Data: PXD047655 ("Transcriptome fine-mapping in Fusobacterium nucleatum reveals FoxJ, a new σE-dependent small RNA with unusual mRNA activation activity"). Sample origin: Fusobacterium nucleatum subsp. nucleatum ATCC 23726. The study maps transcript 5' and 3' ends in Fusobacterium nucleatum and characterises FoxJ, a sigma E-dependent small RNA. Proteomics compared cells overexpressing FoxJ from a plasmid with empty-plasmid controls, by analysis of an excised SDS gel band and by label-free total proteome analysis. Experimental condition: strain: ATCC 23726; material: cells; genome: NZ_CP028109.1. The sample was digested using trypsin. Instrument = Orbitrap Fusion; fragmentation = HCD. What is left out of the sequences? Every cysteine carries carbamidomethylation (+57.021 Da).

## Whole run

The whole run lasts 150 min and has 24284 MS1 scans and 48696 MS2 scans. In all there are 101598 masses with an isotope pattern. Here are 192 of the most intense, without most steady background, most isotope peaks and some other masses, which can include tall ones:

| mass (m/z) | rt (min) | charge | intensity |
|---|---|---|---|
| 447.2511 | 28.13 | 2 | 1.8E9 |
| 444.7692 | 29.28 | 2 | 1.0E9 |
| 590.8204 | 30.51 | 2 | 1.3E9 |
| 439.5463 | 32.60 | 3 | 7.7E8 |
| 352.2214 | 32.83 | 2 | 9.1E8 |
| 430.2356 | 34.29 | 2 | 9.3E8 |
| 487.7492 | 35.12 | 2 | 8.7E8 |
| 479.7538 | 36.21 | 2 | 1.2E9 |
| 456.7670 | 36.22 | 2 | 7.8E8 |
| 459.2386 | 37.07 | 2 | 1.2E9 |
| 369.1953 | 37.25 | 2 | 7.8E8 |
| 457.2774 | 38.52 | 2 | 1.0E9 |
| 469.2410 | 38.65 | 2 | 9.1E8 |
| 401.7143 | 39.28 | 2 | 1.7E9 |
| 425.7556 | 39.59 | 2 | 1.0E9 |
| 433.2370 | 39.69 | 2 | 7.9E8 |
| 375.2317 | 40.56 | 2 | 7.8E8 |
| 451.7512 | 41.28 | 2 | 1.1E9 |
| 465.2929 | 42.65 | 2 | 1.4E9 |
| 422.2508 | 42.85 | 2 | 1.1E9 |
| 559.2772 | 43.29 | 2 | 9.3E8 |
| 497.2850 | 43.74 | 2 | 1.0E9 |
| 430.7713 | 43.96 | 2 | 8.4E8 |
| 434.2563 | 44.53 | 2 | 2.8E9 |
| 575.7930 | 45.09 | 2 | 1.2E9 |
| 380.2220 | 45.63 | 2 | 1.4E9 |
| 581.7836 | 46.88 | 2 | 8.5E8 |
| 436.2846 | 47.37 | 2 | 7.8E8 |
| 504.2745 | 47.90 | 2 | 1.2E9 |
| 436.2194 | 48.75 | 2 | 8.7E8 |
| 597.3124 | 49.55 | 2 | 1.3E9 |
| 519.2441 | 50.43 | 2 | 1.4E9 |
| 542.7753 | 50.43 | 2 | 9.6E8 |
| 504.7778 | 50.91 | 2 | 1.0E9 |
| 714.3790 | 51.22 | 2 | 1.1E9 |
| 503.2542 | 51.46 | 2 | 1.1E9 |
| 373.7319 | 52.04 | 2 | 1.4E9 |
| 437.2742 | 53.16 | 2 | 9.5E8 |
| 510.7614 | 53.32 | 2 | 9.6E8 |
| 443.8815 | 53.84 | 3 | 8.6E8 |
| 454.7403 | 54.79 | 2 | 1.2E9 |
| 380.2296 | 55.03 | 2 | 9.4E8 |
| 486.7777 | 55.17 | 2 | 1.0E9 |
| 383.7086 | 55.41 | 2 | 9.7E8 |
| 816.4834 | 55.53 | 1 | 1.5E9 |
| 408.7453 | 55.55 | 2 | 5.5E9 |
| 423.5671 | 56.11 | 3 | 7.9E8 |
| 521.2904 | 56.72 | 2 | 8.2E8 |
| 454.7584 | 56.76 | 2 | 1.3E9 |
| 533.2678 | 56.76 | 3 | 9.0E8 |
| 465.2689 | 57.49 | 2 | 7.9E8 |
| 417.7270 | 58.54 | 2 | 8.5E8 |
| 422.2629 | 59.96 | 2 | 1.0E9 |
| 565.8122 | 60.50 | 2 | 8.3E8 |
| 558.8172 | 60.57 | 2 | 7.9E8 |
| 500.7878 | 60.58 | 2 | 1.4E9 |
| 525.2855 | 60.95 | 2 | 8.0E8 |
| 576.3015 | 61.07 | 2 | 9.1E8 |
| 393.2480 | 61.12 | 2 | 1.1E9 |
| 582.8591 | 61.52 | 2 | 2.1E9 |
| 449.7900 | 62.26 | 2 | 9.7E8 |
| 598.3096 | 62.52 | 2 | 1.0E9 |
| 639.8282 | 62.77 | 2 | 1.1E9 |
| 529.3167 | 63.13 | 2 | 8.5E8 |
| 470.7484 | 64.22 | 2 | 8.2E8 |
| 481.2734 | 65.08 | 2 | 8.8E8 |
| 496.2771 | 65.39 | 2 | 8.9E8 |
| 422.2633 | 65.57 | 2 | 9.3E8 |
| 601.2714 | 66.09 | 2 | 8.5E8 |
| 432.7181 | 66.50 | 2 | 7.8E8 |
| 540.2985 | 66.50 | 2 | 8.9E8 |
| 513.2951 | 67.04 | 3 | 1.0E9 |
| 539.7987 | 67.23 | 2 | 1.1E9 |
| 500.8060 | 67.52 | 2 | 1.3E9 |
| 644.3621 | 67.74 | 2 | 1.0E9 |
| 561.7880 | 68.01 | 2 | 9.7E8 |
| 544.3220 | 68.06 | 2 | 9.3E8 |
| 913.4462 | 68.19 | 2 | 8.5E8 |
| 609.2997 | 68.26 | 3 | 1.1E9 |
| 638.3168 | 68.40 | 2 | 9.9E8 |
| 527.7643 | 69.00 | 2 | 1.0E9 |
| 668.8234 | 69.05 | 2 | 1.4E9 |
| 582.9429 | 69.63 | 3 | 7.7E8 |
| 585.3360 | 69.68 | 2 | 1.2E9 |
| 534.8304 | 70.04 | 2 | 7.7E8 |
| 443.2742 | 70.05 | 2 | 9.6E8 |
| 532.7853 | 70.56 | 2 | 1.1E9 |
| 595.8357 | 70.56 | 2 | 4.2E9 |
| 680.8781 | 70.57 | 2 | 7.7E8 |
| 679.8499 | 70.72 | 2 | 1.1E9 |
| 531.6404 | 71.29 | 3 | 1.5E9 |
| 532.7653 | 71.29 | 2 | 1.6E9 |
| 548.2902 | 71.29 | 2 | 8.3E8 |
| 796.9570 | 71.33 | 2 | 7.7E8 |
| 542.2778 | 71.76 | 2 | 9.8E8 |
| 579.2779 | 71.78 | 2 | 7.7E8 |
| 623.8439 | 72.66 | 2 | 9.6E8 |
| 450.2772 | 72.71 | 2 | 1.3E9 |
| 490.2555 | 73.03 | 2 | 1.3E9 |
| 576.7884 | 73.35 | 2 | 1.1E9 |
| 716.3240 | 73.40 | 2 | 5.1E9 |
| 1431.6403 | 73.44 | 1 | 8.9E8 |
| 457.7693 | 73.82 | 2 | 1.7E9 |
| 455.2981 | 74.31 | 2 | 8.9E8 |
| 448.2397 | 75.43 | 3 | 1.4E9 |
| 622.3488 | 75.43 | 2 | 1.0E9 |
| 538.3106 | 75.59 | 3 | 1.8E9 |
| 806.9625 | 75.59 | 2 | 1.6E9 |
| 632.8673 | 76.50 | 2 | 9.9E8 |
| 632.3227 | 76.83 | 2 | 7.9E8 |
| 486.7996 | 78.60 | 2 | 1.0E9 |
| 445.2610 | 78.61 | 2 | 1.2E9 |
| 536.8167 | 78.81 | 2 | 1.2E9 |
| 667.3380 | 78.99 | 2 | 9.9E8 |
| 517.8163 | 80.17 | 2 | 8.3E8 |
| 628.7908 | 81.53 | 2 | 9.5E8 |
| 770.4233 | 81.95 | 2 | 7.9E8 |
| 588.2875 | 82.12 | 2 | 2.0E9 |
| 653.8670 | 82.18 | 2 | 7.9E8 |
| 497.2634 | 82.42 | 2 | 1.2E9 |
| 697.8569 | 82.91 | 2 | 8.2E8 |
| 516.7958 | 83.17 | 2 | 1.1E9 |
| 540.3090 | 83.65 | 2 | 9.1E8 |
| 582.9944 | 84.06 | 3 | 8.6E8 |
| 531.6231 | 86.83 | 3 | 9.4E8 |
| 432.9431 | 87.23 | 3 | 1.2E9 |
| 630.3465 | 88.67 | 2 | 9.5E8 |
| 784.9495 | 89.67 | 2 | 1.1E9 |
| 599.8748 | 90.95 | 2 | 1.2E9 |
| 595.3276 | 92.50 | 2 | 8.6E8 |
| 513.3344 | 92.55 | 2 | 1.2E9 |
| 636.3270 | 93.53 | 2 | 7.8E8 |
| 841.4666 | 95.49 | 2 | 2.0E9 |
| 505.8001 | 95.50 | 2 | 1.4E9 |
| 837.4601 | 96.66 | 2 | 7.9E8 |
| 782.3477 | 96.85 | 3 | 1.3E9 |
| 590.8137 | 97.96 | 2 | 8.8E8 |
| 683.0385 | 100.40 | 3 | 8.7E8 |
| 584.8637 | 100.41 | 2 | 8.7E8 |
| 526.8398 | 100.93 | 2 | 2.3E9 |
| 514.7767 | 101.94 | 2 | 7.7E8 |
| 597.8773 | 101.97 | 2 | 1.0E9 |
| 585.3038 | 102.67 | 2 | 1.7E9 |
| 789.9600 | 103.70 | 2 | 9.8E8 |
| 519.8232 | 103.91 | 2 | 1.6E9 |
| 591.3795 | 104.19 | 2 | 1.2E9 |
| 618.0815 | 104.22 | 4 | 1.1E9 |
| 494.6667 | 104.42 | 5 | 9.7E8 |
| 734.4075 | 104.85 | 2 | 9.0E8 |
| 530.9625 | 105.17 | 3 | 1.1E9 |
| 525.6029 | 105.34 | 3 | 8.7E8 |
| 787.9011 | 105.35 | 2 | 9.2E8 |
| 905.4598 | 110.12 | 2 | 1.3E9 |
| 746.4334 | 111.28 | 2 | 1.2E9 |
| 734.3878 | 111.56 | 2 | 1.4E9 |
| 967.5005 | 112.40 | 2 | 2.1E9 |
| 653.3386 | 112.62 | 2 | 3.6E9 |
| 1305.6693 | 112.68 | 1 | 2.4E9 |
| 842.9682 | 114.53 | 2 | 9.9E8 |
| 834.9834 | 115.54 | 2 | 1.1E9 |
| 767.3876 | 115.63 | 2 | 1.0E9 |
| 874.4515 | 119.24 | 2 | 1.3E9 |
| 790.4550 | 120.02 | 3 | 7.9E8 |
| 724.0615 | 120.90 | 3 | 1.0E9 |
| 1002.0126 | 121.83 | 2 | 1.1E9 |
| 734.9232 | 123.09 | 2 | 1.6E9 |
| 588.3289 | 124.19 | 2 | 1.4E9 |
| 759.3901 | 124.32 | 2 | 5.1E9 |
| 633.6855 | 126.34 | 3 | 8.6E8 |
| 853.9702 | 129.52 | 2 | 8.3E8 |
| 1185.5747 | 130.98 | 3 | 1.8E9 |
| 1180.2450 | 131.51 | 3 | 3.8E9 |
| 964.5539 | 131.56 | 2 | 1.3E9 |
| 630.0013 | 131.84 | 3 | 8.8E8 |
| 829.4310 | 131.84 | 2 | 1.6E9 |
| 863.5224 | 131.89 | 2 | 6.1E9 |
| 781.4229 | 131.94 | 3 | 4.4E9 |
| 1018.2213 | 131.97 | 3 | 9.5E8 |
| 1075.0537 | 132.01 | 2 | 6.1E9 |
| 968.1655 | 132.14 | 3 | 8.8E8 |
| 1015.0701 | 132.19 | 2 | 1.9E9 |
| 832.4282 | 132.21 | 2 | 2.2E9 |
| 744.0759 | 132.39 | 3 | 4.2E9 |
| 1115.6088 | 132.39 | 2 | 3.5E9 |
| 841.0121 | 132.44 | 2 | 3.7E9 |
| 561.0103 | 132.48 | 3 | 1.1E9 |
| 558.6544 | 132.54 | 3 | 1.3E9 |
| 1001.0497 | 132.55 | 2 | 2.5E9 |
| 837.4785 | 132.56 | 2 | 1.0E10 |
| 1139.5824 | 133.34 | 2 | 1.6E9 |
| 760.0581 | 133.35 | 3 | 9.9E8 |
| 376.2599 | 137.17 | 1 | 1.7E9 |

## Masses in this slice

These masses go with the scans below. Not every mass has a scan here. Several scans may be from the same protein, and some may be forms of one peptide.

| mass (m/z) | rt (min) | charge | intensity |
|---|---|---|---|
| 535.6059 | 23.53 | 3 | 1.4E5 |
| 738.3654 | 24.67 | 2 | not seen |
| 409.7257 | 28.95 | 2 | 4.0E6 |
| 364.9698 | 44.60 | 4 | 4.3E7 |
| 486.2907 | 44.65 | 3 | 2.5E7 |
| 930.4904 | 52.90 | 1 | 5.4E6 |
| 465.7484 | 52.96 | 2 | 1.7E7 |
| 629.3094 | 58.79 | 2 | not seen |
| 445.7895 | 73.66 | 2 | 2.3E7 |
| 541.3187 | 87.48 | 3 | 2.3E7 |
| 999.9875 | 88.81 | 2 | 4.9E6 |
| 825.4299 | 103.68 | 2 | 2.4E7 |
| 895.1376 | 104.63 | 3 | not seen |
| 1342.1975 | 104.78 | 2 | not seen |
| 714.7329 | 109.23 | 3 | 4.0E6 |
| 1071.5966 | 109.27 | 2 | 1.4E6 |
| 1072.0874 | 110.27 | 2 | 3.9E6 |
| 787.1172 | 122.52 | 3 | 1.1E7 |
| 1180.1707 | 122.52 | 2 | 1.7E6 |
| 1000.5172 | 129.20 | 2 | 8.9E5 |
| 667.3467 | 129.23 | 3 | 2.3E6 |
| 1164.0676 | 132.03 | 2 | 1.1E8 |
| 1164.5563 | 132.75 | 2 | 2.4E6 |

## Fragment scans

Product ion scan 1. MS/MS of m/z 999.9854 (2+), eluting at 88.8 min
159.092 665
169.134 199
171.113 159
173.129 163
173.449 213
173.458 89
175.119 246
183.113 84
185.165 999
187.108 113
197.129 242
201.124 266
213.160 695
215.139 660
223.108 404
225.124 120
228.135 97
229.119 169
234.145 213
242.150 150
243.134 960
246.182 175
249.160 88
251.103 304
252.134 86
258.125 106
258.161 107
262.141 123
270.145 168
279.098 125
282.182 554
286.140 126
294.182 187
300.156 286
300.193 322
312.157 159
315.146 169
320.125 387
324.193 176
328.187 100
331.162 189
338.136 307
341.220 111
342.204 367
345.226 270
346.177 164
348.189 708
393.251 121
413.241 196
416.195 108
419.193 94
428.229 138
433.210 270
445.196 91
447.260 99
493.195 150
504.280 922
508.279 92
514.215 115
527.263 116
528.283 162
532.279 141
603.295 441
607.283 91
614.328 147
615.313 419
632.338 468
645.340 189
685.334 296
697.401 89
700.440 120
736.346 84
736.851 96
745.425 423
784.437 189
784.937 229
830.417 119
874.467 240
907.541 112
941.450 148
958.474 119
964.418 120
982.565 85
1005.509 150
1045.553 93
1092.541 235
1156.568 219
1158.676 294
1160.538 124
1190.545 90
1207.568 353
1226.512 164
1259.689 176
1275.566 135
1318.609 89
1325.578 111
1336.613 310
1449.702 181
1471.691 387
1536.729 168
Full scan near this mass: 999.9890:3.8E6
Peptide matches: {"VISYSLEDSMEIQGVNSK": "very high"}
From: Bifunctional protein GlmU (glmU, Q8RHM3)
What each peak is: [(234.145, "y2"), (348.189, "y3"), (447.260, "y4"), (504.280, "y5"), (632.338, "y6"), (745.425, "y7"), (874.467, "y8"), (1005.509, "y9"), (1092.541, "y10"), (1207.568, "y11"), (1336.613, "y12"), (1449.702, "y13"), (1536.729, "y14"), (213.160, "b2"), (300.193, "b3"), (331.162, "y3-NH3"), (614.328, "y6-H2O"), (615.313, "y6-NH3"), (1190.545, "y11-NH3"), (1318.609, "y12-H2O"), (941.450, "y17-H2O^2+"), (282.182, "b3-H2O"), (532.279, "b5-H2O"), (185.165, "a2"), (320.125, "internal-SYS-H2O"), (338.136, "internal-SYS"), (445.196, "internal-SLED")]

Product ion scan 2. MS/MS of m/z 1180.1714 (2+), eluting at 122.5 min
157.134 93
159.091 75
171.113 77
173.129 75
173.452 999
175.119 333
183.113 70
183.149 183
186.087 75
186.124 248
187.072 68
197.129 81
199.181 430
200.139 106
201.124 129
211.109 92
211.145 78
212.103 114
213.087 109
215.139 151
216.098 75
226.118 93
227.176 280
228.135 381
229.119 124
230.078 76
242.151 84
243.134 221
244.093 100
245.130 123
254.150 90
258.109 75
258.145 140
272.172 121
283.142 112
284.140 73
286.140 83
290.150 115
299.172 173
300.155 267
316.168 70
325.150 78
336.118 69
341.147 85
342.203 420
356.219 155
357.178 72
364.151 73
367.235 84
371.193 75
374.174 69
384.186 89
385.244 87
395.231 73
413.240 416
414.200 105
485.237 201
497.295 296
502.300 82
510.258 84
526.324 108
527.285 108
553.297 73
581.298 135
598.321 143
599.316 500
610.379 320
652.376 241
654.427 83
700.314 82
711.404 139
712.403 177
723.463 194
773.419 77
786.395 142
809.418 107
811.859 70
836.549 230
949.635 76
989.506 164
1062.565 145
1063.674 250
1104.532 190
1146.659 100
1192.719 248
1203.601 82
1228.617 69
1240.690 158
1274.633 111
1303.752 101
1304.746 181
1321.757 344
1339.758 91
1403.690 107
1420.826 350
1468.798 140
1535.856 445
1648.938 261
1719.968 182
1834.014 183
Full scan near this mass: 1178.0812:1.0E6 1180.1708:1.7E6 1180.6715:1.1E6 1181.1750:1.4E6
Peptide matches: {"IIDALNALDVEENILILGHKR": "very high"}
From: a variant or close relative of Bifunctional protein GlmU (glmU, Q8RHM3)
What each peak is: [(175.119, "y1"), (497.295, "y4"), (610.379, "y5"), (723.463, "y6"), (836.549, "y7"), (949.635, "y8"), (1063.674, "y9"), (1192.719, "y10"), (1321.757, "y11"), (1420.826, "y12"), (1535.856, "y13"), (1648.938, "y14"), (1719.968, "y15"), (1834.014, "y16"), (227.176, "b2"), (342.203, "b3"), (413.240, "b4"), (526.324, "b5"), (711.404, "b7"), (1303.752, "y11-H2O"), (652.376, "y11-H2O^2+"), (395.231, "b4-H2O"), (199.181, "a2"), (385.244, "a4"), (299.172, "internal-ALN"), (300.155, "internal-IDA"), (357.178, "internal-ENI"), (414.200, "internal-DALN")]

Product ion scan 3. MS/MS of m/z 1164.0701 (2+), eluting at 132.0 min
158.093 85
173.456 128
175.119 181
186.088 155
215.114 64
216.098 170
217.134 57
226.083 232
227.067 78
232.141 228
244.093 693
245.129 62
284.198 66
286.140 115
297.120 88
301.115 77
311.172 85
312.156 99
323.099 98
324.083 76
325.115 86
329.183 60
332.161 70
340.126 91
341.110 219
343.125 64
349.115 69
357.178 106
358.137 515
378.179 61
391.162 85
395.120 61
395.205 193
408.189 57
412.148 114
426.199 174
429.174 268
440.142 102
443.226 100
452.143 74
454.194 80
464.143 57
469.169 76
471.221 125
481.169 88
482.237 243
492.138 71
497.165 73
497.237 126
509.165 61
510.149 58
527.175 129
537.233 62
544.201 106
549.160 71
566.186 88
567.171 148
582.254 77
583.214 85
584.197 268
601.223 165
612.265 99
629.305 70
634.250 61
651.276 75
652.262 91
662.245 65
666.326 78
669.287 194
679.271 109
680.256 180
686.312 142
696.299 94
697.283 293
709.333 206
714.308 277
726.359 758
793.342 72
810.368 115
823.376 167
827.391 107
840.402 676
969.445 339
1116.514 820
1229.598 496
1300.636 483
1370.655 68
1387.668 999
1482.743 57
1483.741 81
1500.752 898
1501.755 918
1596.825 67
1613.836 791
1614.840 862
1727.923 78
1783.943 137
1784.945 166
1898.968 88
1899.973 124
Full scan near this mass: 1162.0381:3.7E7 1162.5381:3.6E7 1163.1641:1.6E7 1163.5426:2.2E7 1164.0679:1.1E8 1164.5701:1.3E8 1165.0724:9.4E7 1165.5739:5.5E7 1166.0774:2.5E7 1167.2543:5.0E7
Peptide matches: {"NENADGIILSAIFENPFSYGR": "very high"}
From: Bifunctional protein GlmU (glmU, Q8RHM3)
What each peak is: [(175.119, "y1"), (232.141, "y2"), (395.205, "y3"), (482.237, "y4"), (629.305, "y5"), (726.359, "y6"), (840.402, "y7"), (969.445, "y8"), (1116.514, "y9"), (1229.598, "y10"), (1300.636, "y11"), (1387.668, "y12"), (1500.752, "y13"), (1613.836, "y14"), (1783.943, "y16"), (1898.968, "y17"), (244.093, "b2"), (358.137, "b3"), (429.174, "b4"), (544.201, "b5"), (601.223, "b6"), (714.308, "b7"), (827.391, "b8"), (158.093, "y1-NH3"), (215.114, "y2-NH3"), (378.179, "y3-NH3"), (709.333, "y6-NH3"), (823.376, "y7-NH3"), (1482.743, "y13-H2O"), (226.083, "b2-H2O"), (227.067, "b2-NH3"), (340.126, "b3-H2O"), (341.110, "b3-NH3"), (412.148, "b4-NH3"), (527.175, "b5-NH3"), (583.214, "b6-H2O"), (584.197, "b6-NH3"), (696.299, "b7-H2O"), (697.283, "b7-NH3"), (810.368, "b8-NH3"), (216.098, "a2"), (686.312, "a7"), (186.088, "internal-NA"), (217.134, "internal-PF-CO"), (245.129, "internal-PF"), (284.198, "internal-GII"), (286.140, "internal-DGI"), (301.115, "internal-NAD"), (332.161, "internal-PFS"), (357.178, "internal-ADGI"), (391.162, "internal-FEN"), (1483.741, "y13-H2O isotope"), (1501.755, "y13 isotope"), (1614.840, "y14 isotope"), (1784.945, "y16 isotope"), (1899.973, "y17 isotope")]

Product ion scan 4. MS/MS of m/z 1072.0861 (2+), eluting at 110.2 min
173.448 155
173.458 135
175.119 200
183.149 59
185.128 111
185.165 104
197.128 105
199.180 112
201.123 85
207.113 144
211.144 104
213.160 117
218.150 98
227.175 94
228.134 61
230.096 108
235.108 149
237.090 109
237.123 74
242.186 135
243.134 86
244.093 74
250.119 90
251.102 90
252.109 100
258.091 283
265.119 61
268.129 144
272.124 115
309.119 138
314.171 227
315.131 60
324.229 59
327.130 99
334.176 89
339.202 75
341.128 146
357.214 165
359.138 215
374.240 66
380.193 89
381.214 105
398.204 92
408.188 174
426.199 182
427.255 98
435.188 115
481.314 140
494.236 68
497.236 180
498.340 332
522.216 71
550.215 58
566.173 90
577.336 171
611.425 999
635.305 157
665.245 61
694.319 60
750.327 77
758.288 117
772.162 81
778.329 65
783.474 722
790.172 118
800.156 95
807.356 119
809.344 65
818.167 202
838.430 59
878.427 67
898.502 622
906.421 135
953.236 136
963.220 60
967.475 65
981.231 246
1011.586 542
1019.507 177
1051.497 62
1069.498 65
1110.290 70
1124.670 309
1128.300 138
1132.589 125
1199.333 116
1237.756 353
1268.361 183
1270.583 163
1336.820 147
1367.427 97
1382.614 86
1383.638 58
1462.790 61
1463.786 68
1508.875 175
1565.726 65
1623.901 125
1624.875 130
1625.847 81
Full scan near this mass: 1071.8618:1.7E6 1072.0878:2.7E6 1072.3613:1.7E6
Peptide matches: {"IKDYDGDVLIIN[+0.9840]GDIPLIR": "very high"}
From: Bifunctional protein GlmU (glmU, Q8RHM3)
What each peak is: [(175.119, "y1"), (498.340, "y4"), (611.425, "y5"), (783.474, "y7"), (898.502, "y8"), (1011.586, "y9"), (1124.670, "y10"), (1237.756, "y11"), (1336.820, "y12"), (1508.875, "y14"), (1623.901, "y15"), (242.186, "b2"), (357.214, "b3"), (635.305, "b5"), (807.356, "b7"), (906.421, "b8"), (1019.507, "b9"), (1132.589, "b10"), (481.314, "y4-NH3"), (339.202, "b3-H2O"), (878.427, "a8"), (183.149, "internal-IP-CO"), (185.165, "internal-VL-CO"), (199.180, "internal-LI-CO"), (211.144, "internal-IP"), (213.160, "internal-VL"), (227.175, "internal-LI"), (272.124, "internal-GDV"), (324.229, "internal-IPL")]

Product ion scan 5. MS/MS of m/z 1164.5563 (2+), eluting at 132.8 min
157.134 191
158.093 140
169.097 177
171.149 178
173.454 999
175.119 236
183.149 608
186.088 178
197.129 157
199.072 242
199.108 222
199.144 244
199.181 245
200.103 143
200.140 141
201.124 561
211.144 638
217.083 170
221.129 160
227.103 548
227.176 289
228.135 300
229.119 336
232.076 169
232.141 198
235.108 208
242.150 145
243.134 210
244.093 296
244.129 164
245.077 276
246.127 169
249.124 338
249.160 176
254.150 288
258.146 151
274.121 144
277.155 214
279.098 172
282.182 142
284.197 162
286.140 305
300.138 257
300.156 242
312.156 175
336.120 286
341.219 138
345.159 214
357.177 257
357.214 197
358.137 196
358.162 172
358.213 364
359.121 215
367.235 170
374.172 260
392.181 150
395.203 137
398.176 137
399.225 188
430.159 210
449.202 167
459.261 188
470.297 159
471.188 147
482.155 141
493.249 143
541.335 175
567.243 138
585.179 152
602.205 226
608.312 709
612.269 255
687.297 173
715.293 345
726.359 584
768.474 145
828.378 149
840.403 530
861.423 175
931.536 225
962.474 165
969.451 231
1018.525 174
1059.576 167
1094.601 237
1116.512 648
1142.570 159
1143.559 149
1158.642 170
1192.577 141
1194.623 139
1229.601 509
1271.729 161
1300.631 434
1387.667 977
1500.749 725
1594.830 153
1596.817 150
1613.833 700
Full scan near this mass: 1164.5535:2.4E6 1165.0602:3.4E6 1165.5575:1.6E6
Relative to scan 3, the neutral mass is about 0.97 Da heavier. The peaks in common include scan 3's y7, y8, y9, y10, y11, y12, y13 and y14. Moved by the same mass: scan 3's b6 to 602.205, b7 to 715.293, b8 to 828.378.
Peptide matches: {"NEN[+0.9840]ADGIILSAIFENPFSYGR": "moderate", "N[+0.9840]ENADGIILSAIFENPFSYGR": "very low"}
From: Bifunctional protein GlmU (glmU, Q8RHM3)
What each peak is for the first candidate: [(175.119, "y1"), (232.141, "y2"), (395.203, "y3"), (726.359, "y6"), (840.403, "y7"), (969.451, "y8"), (1116.512, "y9"), (1229.601, "y10"), (1300.631, "y11"), (1387.667, "y12"), (1500.749, "y13"), (1613.833, "y14"), (244.093, "b2"), (359.121, "b3"), (430.159, "b4"), (602.205, "b6"), (715.293, "b7"), (828.378, "b8"), (158.093, "y1-NH3"), (1596.817, "y14-NH3"), (585.179, "b6-NH3"), (687.297, "a7"), (284.197, "internal-GII"), (286.140, "internal-DGI"), (357.177, "internal-ADGI"), (399.225, "internal-DGII")]

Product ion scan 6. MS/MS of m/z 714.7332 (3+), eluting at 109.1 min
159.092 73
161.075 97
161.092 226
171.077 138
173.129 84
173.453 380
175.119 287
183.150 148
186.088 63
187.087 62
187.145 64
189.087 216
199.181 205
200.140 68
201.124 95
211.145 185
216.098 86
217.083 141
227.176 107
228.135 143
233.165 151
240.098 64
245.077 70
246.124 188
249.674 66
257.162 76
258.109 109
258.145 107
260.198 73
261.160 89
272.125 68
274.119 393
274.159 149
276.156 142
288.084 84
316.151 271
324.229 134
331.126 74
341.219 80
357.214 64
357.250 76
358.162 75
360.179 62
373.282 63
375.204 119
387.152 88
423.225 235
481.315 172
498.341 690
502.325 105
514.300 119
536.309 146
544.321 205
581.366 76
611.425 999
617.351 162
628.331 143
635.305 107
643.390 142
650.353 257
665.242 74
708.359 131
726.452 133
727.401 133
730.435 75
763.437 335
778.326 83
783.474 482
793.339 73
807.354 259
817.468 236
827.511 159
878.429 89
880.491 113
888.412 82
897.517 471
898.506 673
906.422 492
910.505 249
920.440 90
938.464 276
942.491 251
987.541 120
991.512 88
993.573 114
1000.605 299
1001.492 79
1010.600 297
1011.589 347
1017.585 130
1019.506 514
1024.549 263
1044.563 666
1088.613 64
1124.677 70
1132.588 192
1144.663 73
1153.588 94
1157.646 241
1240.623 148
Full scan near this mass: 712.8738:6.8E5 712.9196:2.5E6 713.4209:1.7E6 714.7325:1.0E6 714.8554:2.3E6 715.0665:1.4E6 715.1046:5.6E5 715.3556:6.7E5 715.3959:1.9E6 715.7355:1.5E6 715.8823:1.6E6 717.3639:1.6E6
Compared with scan 4, the neutral mass is about 0.98 Da lighter. Shared peaks include scan 4's b7, b8, b9, b10, y1, y4, y5 and y7. Moved by the same mass: scan 4's y8 to 897.517, y9 to 1010.600.
Peptide matches: {"IKDYDGDVLIINGDIPLIR": "very high"}
From: Bifunctional protein GlmU (glmU, Q8RHM3)
What each peak is: [(175.119, "y1"), (498.341, "y4"), (249.674, "y4^2+"), (611.425, "y5"), (726.452, "y6"), (783.474, "y7"), (897.517, "y8"), (1010.600, "y9"), (357.214, "b3"), (635.305, "b5"), (807.354, "b7"), (906.422, "b8"), (1019.506, "b9"), (1132.588, "b10"), (481.315, "y4-NH3"), (880.491, "y8-NH3"), (993.573, "y9-NH3"), (942.491, "y17-NH3^2+"), (888.412, "b8-H2O"), (1001.492, "b9-H2O"), (878.429, "a8"), (991.512, "a9"), (272.125, "internal-GDV"), (288.084, "internal-DGD"), (324.229, "internal-IPL"), (341.219, "internal-IIN"), (387.152, "internal-DGDV")]
Apparently also in the isolation window: TSSENFLNLFEK, charge 2, m/z 714.86; its peaks: b2 189.087, y2 276.156, y3 423.225, y4 536.309, y5 650.353, y6 763.437, y7 910.505, y8 1024.549, y9 1153.588, y10 1240.623

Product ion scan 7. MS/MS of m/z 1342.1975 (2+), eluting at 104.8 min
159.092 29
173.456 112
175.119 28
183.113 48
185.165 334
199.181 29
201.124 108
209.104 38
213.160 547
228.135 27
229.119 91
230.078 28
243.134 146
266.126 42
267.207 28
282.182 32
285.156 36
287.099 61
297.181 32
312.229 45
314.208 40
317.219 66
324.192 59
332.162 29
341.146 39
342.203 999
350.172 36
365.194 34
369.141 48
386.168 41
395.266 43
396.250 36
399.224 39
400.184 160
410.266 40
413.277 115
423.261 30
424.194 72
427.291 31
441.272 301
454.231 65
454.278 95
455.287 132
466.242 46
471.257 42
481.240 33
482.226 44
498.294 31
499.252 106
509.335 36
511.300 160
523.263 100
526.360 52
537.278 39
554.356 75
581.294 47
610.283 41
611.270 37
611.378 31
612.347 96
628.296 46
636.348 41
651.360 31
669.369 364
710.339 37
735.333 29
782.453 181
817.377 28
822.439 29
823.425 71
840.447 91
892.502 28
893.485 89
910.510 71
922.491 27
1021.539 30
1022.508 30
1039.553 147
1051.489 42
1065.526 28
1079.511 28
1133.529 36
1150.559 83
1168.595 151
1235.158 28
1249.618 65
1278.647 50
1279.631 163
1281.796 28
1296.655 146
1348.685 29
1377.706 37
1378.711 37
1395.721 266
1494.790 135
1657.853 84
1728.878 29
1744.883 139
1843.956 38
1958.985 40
Peptide matches: {"VLEVLGNDVSYVVQEEQLGTGHAVK": "very high"}
From: Bifunctional protein GlmU (glmU, Q8RHM3)
What each peak is: [(317.219, "y3"), (454.278, "y4"), (511.300, "y5"), (612.347, "y6"), (669.369, "y7"), (782.453, "y8"), (910.510, "y9"), (1039.553, "y10"), (1168.595, "y11"), (1296.655, "y12"), (1395.721, "y13"), (1494.790, "y14"), (1657.853, "y15"), (1744.883, "y16"), (1843.956, "y17"), (1958.985, "y18"), (1065.526, "y20^2+"), (213.160, "b2"), (342.203, "b3"), (441.272, "b4"), (554.356, "b5"), (611.378, "b6"), (840.447, "b8"), (651.360, "y7-H2O"), (892.502, "y9-H2O"), (893.485, "y9-NH3"), (1021.539, "y10-H2O"), (1278.647, "y12-H2O"), (1279.631, "y12-NH3"), (1377.706, "y13-H2O"), (324.192, "b3-H2O"), (423.261, "b4-H2O"), (822.439, "b8-H2O"), (823.425, "b8-NH3"), (185.165, "a2"), (314.208, "a3"), (413.277, "a4"), (526.360, "a5"), (201.124, "internal-EV-CO"), (209.104, "internal-HA"), (228.135, "internal-VQ"), (229.119, "internal-EV"), (230.078, "internal-ND"), (243.134, "internal-LE"), (266.126, "internal-GHA"), (285.156, "internal-LGN"), (287.099, "internal-GND"), (332.162, "internal-VSY-H2O"), (350.172, "internal-VSY"), (365.194, "internal-GHAV"), (386.168, "internal-GNDV"), (399.224, "internal-EVLG"), (400.184, "internal-LGND"), (455.287, "internal-LEVL"), (1378.711, "y13-H2O isotope")]

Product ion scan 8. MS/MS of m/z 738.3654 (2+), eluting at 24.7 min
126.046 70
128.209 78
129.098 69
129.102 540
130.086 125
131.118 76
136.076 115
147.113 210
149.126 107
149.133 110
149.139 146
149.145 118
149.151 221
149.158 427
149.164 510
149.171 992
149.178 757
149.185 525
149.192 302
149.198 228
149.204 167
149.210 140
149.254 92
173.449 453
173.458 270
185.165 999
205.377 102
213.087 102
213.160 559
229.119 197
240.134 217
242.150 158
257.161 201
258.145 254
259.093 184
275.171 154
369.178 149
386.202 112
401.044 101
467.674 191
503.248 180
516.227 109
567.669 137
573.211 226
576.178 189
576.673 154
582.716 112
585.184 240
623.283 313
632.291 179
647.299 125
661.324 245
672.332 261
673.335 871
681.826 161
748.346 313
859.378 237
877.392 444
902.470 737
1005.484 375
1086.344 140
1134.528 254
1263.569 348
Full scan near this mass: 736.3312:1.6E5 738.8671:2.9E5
Peptide matches: {"IVEEKETNEEQK": "very high"}
From: a variant or close relative of Bifunctional protein GlmU (glmU, Q8RHM3)
What each peak is: [(147.113, "y1"), (275.171, "y2"), (647.299, "y5"), (748.346, "y6"), (877.392, "y7"), (1005.484, "y8"), (503.248, "y8^2+"), (1134.528, "y9"), (1263.569, "y10"), (632.291, "y10^2+"), (681.826, "y11^2+"), (213.160, "b2"), (129.102, "y1-H2O"), (130.086, "y1-NH3"), (257.161, "y2-H2O"), (258.145, "y2-NH3"), (386.202, "y3-H2O"), (516.227, "y4-NH3"), (859.378, "y7-H2O"), (623.283, "y10-H2O^2+"), (185.165, "a2")]

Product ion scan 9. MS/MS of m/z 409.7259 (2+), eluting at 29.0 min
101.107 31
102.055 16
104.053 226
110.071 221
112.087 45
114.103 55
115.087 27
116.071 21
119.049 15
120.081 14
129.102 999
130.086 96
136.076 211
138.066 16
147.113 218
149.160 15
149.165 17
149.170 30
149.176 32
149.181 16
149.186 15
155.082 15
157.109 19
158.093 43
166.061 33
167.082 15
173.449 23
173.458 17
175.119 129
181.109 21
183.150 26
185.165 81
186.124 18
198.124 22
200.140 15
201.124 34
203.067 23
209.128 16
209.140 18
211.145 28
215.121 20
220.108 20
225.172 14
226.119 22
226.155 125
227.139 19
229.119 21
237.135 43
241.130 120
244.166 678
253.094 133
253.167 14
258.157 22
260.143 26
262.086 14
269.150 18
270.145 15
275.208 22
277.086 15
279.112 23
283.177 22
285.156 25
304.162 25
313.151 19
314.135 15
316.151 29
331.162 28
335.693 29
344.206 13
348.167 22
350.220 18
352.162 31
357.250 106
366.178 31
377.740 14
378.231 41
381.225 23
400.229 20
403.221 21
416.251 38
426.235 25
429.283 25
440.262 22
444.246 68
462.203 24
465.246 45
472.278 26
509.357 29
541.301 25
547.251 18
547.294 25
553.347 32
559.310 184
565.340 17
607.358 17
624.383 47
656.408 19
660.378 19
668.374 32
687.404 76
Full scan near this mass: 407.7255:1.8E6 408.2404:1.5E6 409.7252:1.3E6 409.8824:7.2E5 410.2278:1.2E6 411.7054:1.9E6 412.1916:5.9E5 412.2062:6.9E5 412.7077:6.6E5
Peptide matches: {"MKSDLPK": "very high"}
From: Bifunctional protein GlmU (glmU, Q8RHM3)
What each peak is: [(147.113, "y1"), (244.166, "y2"), (357.250, "y3"), (472.278, "y4"), (559.310, "y5"), (687.404, "y6"), (344.206, "y6^2+"), (260.143, "b2"), (462.203, "b4"), (129.102, "y1-H2O"), (130.086, "y1-NH3"), (226.155, "y2-H2O"), (227.139, "y2-NH3"), (541.301, "y5-H2O"), (335.693, "y6-NH3^2+"), (313.151, "internal-KSD-H2O"), (316.151, "internal-SDL"), (331.162, "internal-KSD"), (444.246, "internal-KSDL"), (101.107, "imm K"), (104.053, "imm M")]

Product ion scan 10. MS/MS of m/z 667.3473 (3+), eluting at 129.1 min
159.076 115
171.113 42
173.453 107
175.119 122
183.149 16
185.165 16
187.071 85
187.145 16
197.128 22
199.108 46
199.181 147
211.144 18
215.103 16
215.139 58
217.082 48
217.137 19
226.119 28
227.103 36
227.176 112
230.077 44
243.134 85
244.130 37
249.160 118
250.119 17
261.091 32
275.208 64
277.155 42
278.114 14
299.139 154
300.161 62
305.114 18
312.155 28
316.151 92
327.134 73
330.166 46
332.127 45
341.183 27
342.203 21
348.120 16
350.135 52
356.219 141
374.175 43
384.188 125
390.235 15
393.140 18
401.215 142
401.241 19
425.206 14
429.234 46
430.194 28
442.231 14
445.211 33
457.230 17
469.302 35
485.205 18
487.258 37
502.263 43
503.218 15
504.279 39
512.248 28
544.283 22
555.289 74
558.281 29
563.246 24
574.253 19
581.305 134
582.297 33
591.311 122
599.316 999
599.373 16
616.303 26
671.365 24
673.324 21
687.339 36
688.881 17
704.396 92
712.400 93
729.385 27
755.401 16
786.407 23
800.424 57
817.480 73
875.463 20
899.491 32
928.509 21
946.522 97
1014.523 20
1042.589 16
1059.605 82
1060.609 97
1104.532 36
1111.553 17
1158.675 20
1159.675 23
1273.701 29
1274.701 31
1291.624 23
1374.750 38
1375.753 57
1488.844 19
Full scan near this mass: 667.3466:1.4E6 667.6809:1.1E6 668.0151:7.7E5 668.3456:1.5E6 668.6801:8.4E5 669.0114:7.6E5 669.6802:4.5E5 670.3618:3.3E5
Peptide matches: {"GEYYITDVIEILSNDKK": "very high"}
From: Bifunctional protein GlmU (glmU, Q8RHM3)
What each peak is: [(275.208, "y2"), (390.235, "y3"), (504.279, "y4"), (591.311, "y5"), (704.396, "y6"), (817.480, "y7"), (946.522, "y8"), (1059.605, "y9"), (1158.675, "y10"), (1273.701, "y11"), (1374.750, "y12"), (187.071, "b2"), (350.135, "b3"), (244.130, "y4-NH3^2+"), (928.509, "y8-H2O"), (1042.589, "y9-NH3"), (332.127, "b3-H2O"), (159.076, "a2"), (1060.609, "y9 isotope"), (1159.675, "y10 isotope"), (1274.701, "y11 isotope"), (1375.753, "y12 isotope")]
Apparently also in the isolation window: ILELMEAVDNYIPTPER, charge 3, m/z 668.34; its peaks: y1 175.119, b2 227.176, b3 356.219, y3 401.215, b4 469.302, y4 502.263, y5 599.316, y6 712.400, b6 729.385, b7 800.424, y7 875.463, b8 899.491, b9 1014.523, y9 1104.532, b11 1291.624

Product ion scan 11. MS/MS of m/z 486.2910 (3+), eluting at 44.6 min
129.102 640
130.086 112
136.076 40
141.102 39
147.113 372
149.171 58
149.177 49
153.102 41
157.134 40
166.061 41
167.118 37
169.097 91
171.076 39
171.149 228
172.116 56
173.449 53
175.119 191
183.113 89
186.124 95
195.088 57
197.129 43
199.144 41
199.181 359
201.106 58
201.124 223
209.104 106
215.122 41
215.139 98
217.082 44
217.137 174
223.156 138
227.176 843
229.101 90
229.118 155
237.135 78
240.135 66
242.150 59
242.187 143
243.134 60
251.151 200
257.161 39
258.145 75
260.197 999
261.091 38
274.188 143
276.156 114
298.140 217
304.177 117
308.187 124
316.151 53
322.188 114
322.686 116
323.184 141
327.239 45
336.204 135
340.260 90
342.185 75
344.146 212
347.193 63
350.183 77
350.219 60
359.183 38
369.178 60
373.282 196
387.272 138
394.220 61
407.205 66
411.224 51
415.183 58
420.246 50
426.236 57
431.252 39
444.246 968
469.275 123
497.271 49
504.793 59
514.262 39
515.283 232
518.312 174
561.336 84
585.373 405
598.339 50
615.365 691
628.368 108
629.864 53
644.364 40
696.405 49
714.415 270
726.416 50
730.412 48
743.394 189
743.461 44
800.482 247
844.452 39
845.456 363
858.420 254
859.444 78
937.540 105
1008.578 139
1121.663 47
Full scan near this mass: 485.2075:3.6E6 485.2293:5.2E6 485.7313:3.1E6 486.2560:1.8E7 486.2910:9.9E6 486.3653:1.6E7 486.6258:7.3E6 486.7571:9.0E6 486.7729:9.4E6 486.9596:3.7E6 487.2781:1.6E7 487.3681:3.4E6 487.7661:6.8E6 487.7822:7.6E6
Peptide matches: {"VVHLAHGKPMIVR": "very high"}
From: Bifunctional protein GlmU (glmU, Q8RHM3)
What each peak is: [(175.119, "y1"), (274.188, "y2"), (387.272, "y3"), (518.312, "y4"), (615.365, "y5"), (308.187, "y5^2+"), (743.461, "y6"), (800.482, "y7"), (937.540, "y8"), (469.275, "y8^2+"), (1008.578, "y9"), (504.793, "y9^2+"), (1121.663, "y10"), (561.336, "y10^2+"), (629.864, "y11^2+"), (420.246, "y11^3+"), (199.144, "b2"), (336.204, "b3"), (257.161, "y2-NH3"), (598.339, "y5-NH3"), (171.149, "a2"), (322.188, "internal-HLA"), (323.184, "internal-HGK"), (342.185, "internal-PMI"), (350.219, "internal-VHL"), (394.220, "internal-AHGK")]
Apparently also in the isolation window: IDDLAPAEK, charge 2, m/z 486.26; its peaks: y1 147.113, b2 229.118, y2 276.156, b3 344.146, y3 347.193, y4 444.246, y5 515.283, y6 628.368, y7 743.394, y8 858.420

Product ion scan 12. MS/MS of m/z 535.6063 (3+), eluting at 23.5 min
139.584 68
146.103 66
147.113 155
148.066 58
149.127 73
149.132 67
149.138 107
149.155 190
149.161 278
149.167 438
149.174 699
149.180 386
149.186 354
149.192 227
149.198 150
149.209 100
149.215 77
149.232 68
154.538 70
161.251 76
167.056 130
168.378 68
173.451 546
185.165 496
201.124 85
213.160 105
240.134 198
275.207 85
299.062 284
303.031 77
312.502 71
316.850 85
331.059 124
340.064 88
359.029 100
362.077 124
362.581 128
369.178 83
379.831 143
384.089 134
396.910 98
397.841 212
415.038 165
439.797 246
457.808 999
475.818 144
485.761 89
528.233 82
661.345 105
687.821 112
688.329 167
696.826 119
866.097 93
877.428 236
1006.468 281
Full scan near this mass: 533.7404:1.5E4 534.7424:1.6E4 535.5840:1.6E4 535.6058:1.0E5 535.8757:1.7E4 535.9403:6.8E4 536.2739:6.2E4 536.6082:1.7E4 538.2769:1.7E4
Relative to scan 8, the neutral mass is about 129.08 Da heavier. The peaks in common include scan 8's b2 and y1. Moved by the same mass, divided by the ion's charge: scan 8's y6 to 877.428 (y7 here), y7 to 1006.468 (y8 here), y10^2+ to 696.826 (y11^2+ here).
Peptide matches: {"IVEEKETN[+0.9840]EEQKK": "moderate"}
From: a variant or close relative of Bifunctional protein GlmU (glmU, Q8RHM3), if the peptide is right
What each peak is: [(147.113, "y1"), (275.207, "y2"), (661.345, "y5"), (877.428, "y7"), (1006.468, "y8"), (696.826, "y11^2+"), (213.160, "b2"), (687.821, "y11-H2O^2+"), (185.165, "a2"), (688.329, "y11-H2O^2+ isotope")]

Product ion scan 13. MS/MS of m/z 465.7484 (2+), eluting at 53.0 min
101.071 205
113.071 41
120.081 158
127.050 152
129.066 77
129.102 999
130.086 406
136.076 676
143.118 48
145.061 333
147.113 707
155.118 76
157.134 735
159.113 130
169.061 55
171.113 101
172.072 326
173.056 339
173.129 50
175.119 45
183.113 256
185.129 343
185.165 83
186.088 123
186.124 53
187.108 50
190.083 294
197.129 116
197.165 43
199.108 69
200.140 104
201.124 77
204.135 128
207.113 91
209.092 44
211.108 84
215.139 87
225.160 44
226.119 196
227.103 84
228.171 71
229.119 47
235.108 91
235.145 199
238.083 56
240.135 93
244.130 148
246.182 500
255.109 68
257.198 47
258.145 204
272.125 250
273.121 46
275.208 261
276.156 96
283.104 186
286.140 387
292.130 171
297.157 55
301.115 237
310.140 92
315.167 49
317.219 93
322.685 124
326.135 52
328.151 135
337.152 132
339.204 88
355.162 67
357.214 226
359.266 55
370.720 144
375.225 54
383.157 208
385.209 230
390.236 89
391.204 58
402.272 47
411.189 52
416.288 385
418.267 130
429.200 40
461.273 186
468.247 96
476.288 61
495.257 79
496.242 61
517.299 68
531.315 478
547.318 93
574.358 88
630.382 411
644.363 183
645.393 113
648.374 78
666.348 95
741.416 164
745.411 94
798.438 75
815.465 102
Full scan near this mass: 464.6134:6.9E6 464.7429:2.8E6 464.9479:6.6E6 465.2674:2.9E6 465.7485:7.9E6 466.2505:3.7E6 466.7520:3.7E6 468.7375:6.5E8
Peptide matches: {"DGQLDGVVK": "very high"}
From: Toxin-antitoxin system YwqK family antitoxin (DNF10_03705, A0A323TWT7)
What each peak is: [(147.113, "y1"), (246.182, "y2"), (402.272, "y4"), (517.299, "y5"), (630.382, "y6"), (815.465, "y8"), (173.056, "b2"), (301.115, "b3"), (129.102, "y1-H2O"), (130.086, "y1-NH3"), (228.171, "y2-H2O"), (741.416, "y7-NH3"), (370.720, "y7-H2O^2+"), (798.438, "y8-NH3"), (283.104, "b3-H2O"), (145.061, "a2"), (273.121, "a3"), (272.125, "internal-DGV"), (286.140, "internal-LDG"), (385.209, "internal-LDGV"), (101.071, "imm Q")]
Apparently also in the isolation window: KLAYATVAIADKK, charge 3, m/z 464.61; its peaks: y2 275.208, y3 390.236, y4 461.273, b4 476.288, y5 574.358, y6 645.393, b6 648.374

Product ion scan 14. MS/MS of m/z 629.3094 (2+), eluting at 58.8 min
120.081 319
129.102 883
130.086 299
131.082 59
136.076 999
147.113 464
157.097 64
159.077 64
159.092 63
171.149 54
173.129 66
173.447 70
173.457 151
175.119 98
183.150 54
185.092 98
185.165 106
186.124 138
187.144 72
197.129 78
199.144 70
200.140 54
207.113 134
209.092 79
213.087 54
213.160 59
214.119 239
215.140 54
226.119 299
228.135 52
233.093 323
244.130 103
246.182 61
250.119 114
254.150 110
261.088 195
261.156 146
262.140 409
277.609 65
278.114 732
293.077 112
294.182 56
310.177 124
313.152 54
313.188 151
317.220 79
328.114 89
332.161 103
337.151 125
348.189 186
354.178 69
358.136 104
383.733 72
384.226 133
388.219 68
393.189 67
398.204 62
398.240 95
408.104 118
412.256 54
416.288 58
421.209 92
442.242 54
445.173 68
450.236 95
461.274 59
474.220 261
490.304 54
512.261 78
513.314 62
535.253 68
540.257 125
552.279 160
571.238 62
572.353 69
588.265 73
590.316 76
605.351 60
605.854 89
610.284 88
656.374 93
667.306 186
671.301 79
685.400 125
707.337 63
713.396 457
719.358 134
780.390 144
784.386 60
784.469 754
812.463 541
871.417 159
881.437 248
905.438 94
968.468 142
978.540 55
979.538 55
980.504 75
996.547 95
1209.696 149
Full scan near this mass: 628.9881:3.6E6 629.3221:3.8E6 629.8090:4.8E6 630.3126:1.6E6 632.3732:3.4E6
Peptide matches: {"YNVTIDNQYK": "very high"}
From: Uncharacterized protein (HMPREF0397_0182, D5RAE7)
What each peak is: [(147.113, "y1"), (310.177, "y2"), (552.279, "y4"), (667.306, "y5"), (780.390, "y6"), (881.437, "y7"), (980.504, "y8"), (278.114, "b2"), (129.102, "y1-H2O"), (130.086, "y1-NH3"), (421.209, "y3-NH3"), (535.253, "y4-NH3"), (261.088, "b2-NH3"), (250.119, "a2"), (358.136, "internal-DNQ"), (136.076, "imm Y")]

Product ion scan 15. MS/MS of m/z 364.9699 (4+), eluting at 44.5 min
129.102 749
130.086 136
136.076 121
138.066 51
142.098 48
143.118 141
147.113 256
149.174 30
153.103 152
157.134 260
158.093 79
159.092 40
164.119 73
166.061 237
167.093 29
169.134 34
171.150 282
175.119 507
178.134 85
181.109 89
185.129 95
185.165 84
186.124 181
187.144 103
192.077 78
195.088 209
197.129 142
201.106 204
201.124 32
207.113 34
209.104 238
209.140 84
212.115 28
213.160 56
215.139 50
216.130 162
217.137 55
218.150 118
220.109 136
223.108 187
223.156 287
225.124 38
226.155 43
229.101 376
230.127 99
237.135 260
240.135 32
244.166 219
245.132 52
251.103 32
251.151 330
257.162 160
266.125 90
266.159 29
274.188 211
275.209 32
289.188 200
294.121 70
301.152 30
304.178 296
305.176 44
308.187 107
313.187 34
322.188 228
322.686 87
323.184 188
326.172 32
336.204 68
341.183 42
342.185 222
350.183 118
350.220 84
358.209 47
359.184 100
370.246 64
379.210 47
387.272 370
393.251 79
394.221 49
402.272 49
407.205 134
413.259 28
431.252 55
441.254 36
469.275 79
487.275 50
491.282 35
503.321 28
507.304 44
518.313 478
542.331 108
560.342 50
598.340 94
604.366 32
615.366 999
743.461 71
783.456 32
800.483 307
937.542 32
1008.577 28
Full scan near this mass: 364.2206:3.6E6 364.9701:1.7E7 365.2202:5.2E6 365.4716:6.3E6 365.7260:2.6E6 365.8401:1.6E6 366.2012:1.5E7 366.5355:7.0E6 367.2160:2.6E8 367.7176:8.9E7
The same neutral mass as scan 11, at another charge and at about the same time. Recurring here: scan 11's y4, y5, y5^2+, y6, y7, y8, y8^2+ and y9.
Peptide matches: {"VVHLAHGKPMIVR": "very high"}
From: Bifunctional protein GlmU (glmU, Q8RHM3)
What each peak is: [(175.119, "y1"), (274.188, "y2"), (387.272, "y3"), (518.313, "y4"), (615.366, "y5"), (308.187, "y5^2+"), (743.461, "y6"), (800.483, "y7"), (937.542, "y8"), (469.275, "y8^2+"), (313.187, "y8^3+"), (1008.577, "y9"), (336.204, "b3"), (158.093, "y1-NH3"), (257.162, "y2-NH3"), (370.246, "y3-NH3"), (598.340, "y5-NH3"), (783.456, "y7-NH3"), (171.150, "a2"), (266.125, "internal-AHG"), (322.188, "internal-HLA"), (323.184, "internal-HGK"), (342.185, "internal-PMI"), (350.220, "internal-VHL"), (379.210, "internal-LAHG"), (394.221, "internal-AHGK"), (441.254, "internal-PMIV")]

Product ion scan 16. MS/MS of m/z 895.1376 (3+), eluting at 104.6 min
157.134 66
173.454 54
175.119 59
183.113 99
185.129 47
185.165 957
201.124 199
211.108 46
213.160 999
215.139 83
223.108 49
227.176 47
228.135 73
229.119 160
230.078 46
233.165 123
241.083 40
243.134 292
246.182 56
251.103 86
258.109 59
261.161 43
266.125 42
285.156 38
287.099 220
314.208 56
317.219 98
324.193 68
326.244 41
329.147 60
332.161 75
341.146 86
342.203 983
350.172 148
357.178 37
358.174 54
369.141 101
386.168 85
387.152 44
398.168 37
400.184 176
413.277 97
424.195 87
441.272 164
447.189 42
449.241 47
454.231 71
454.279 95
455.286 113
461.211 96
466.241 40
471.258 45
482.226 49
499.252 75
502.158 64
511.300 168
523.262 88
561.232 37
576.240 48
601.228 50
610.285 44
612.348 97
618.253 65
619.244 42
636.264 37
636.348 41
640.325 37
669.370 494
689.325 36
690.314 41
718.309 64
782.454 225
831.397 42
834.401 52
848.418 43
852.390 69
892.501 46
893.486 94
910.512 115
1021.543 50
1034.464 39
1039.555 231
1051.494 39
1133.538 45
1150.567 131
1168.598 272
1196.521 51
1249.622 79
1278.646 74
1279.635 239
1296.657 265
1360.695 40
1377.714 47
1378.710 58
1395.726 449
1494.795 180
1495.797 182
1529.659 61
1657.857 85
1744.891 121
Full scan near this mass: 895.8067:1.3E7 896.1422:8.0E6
The same neutral mass as scan 7, in a different charge state and at about the same time. The peaks in common include that scan's y9, y10, y11, y12, y13, y14, y15 and y16.
Peptide matches: {"VLEVLGNDVSYVVQEEQLGTGHAVK": "very high"}
From: Bifunctional protein GlmU (glmU, Q8RHM3)
What each peak is: [(246.182, "y2"), (317.219, "y3"), (454.279, "y4"), (511.300, "y5"), (612.348, "y6"), (669.370, "y7"), (782.454, "y8"), (910.512, "y9"), (1039.555, "y10"), (1168.598, "y11"), (1296.657, "y12"), (1395.726, "y13"), (1494.795, "y14"), (1657.857, "y15"), (1744.891, "y16"), (213.160, "b2"), (342.203, "b3"), (441.272, "b4"), (892.501, "y9-H2O"), (893.486, "y9-NH3"), (1021.543, "y10-H2O"), (1278.646, "y12-H2O"), (1279.635, "y12-NH3"), (640.325, "y12-NH3^2+"), (1377.714, "y13-H2O"), (1378.710, "y13-NH3"), (324.193, "b3-H2O"), (185.165, "a2"), (314.208, "a3"), (413.277, "a4"), (201.124, "internal-EV-CO"), (211.108, "internal-EV-H2O"), (215.139, "internal-LE-CO"), (223.108, "internal-SY-CO"), (228.135, "internal-VQ"), (229.119, "internal-EV"), (230.078, "internal-ND"), (243.134, "internal-LE"), (251.103, "internal-SY"), (258.109, "internal-QE"), (266.125, "internal-GHA"), (285.156, "internal-LGN"), (287.099, "internal-GND"), (329.147, "internal-NDV"), (332.161, "internal-VSY-H2O"), (350.172, "internal-VSY"), (357.178, "internal-VQE"), (369.141, "internal-QEE-H2O"), (386.168, "internal-GNDV"), (387.152, "internal-QEE"), (400.184, "internal-LGND"), (449.241, "internal-VSYV"), (455.286, "internal-LEVL"), (1495.797, "y14 isotope")]

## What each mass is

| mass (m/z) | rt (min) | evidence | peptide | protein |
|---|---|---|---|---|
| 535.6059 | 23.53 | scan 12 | IVEEKETN[+0.9840]EEQKK (uncertain) | a variant or close relative of glmU, if the peptide is right |
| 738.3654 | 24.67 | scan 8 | IVEEKETNEEQK | a variant or close relative of glmU |
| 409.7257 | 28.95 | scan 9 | MKSDLPK | glmU |
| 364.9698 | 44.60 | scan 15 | VVHLAHGKPMIVR | glmU |
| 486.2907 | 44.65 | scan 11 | VVHLAHGKPMIVR | glmU |
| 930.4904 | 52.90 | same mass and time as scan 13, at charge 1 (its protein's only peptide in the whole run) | DGQLDGVVK | Toxin-antitoxin system YwqK family antitoxin (A0A323TWT7) (rests on one peptide) |
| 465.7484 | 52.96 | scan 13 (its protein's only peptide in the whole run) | DGQLDGVVK | Toxin-antitoxin system YwqK family antitoxin (A0A323TWT7) (rests on one peptide) |
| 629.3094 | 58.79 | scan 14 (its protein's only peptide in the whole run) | YNVTIDNQYK | Uncharacterized protein (D5RAE7) (rests on one peptide) |
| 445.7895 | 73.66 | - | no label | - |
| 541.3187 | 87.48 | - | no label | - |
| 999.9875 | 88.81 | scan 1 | VISYSLEDSMEIQGVNSK | glmU |
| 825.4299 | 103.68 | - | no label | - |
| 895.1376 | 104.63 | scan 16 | VLEVLGNDVSYVVQEEQLGTGHAVK | glmU |
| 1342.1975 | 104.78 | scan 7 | VLEVLGNDVSYVVQEEQLGTGHAVK | glmU |
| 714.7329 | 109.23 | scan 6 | IKDYDGDVLIINGDIPLIR | glmU |
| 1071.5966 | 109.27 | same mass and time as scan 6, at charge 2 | IKDYDGDVLIINGDIPLIR | glmU |
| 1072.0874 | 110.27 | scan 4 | IKDYDGDVLIIN[+0.9840]GDIPLIR | glmU |
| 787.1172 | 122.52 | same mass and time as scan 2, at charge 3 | IIDALNALDVEENILILGHKR | a variant or close relative of glmU |
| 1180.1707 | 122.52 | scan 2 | IIDALNALDVEENILILGHKR | a variant or close relative of glmU |
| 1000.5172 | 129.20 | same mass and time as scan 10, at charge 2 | GEYYITDVIEILSNDKK | glmU |
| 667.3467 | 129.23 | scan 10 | GEYYITDVIEILSNDKK | glmU |
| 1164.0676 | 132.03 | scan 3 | NENADGIILSAIFENPFSYGR | glmU |
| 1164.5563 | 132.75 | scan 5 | NEN[+0.9840]ADGIILSAIFENPFSYGR (site uncertain) | glmU |

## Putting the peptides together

- Scans 1, 2, 3, 4, 5, 6, 7, 8, 9, 10, 11, 15 and 16: 9 peptides of Bifunctional protein GlmU (glmU, Q8RHM3) or of its close relatives. Scan 12 may belong here too.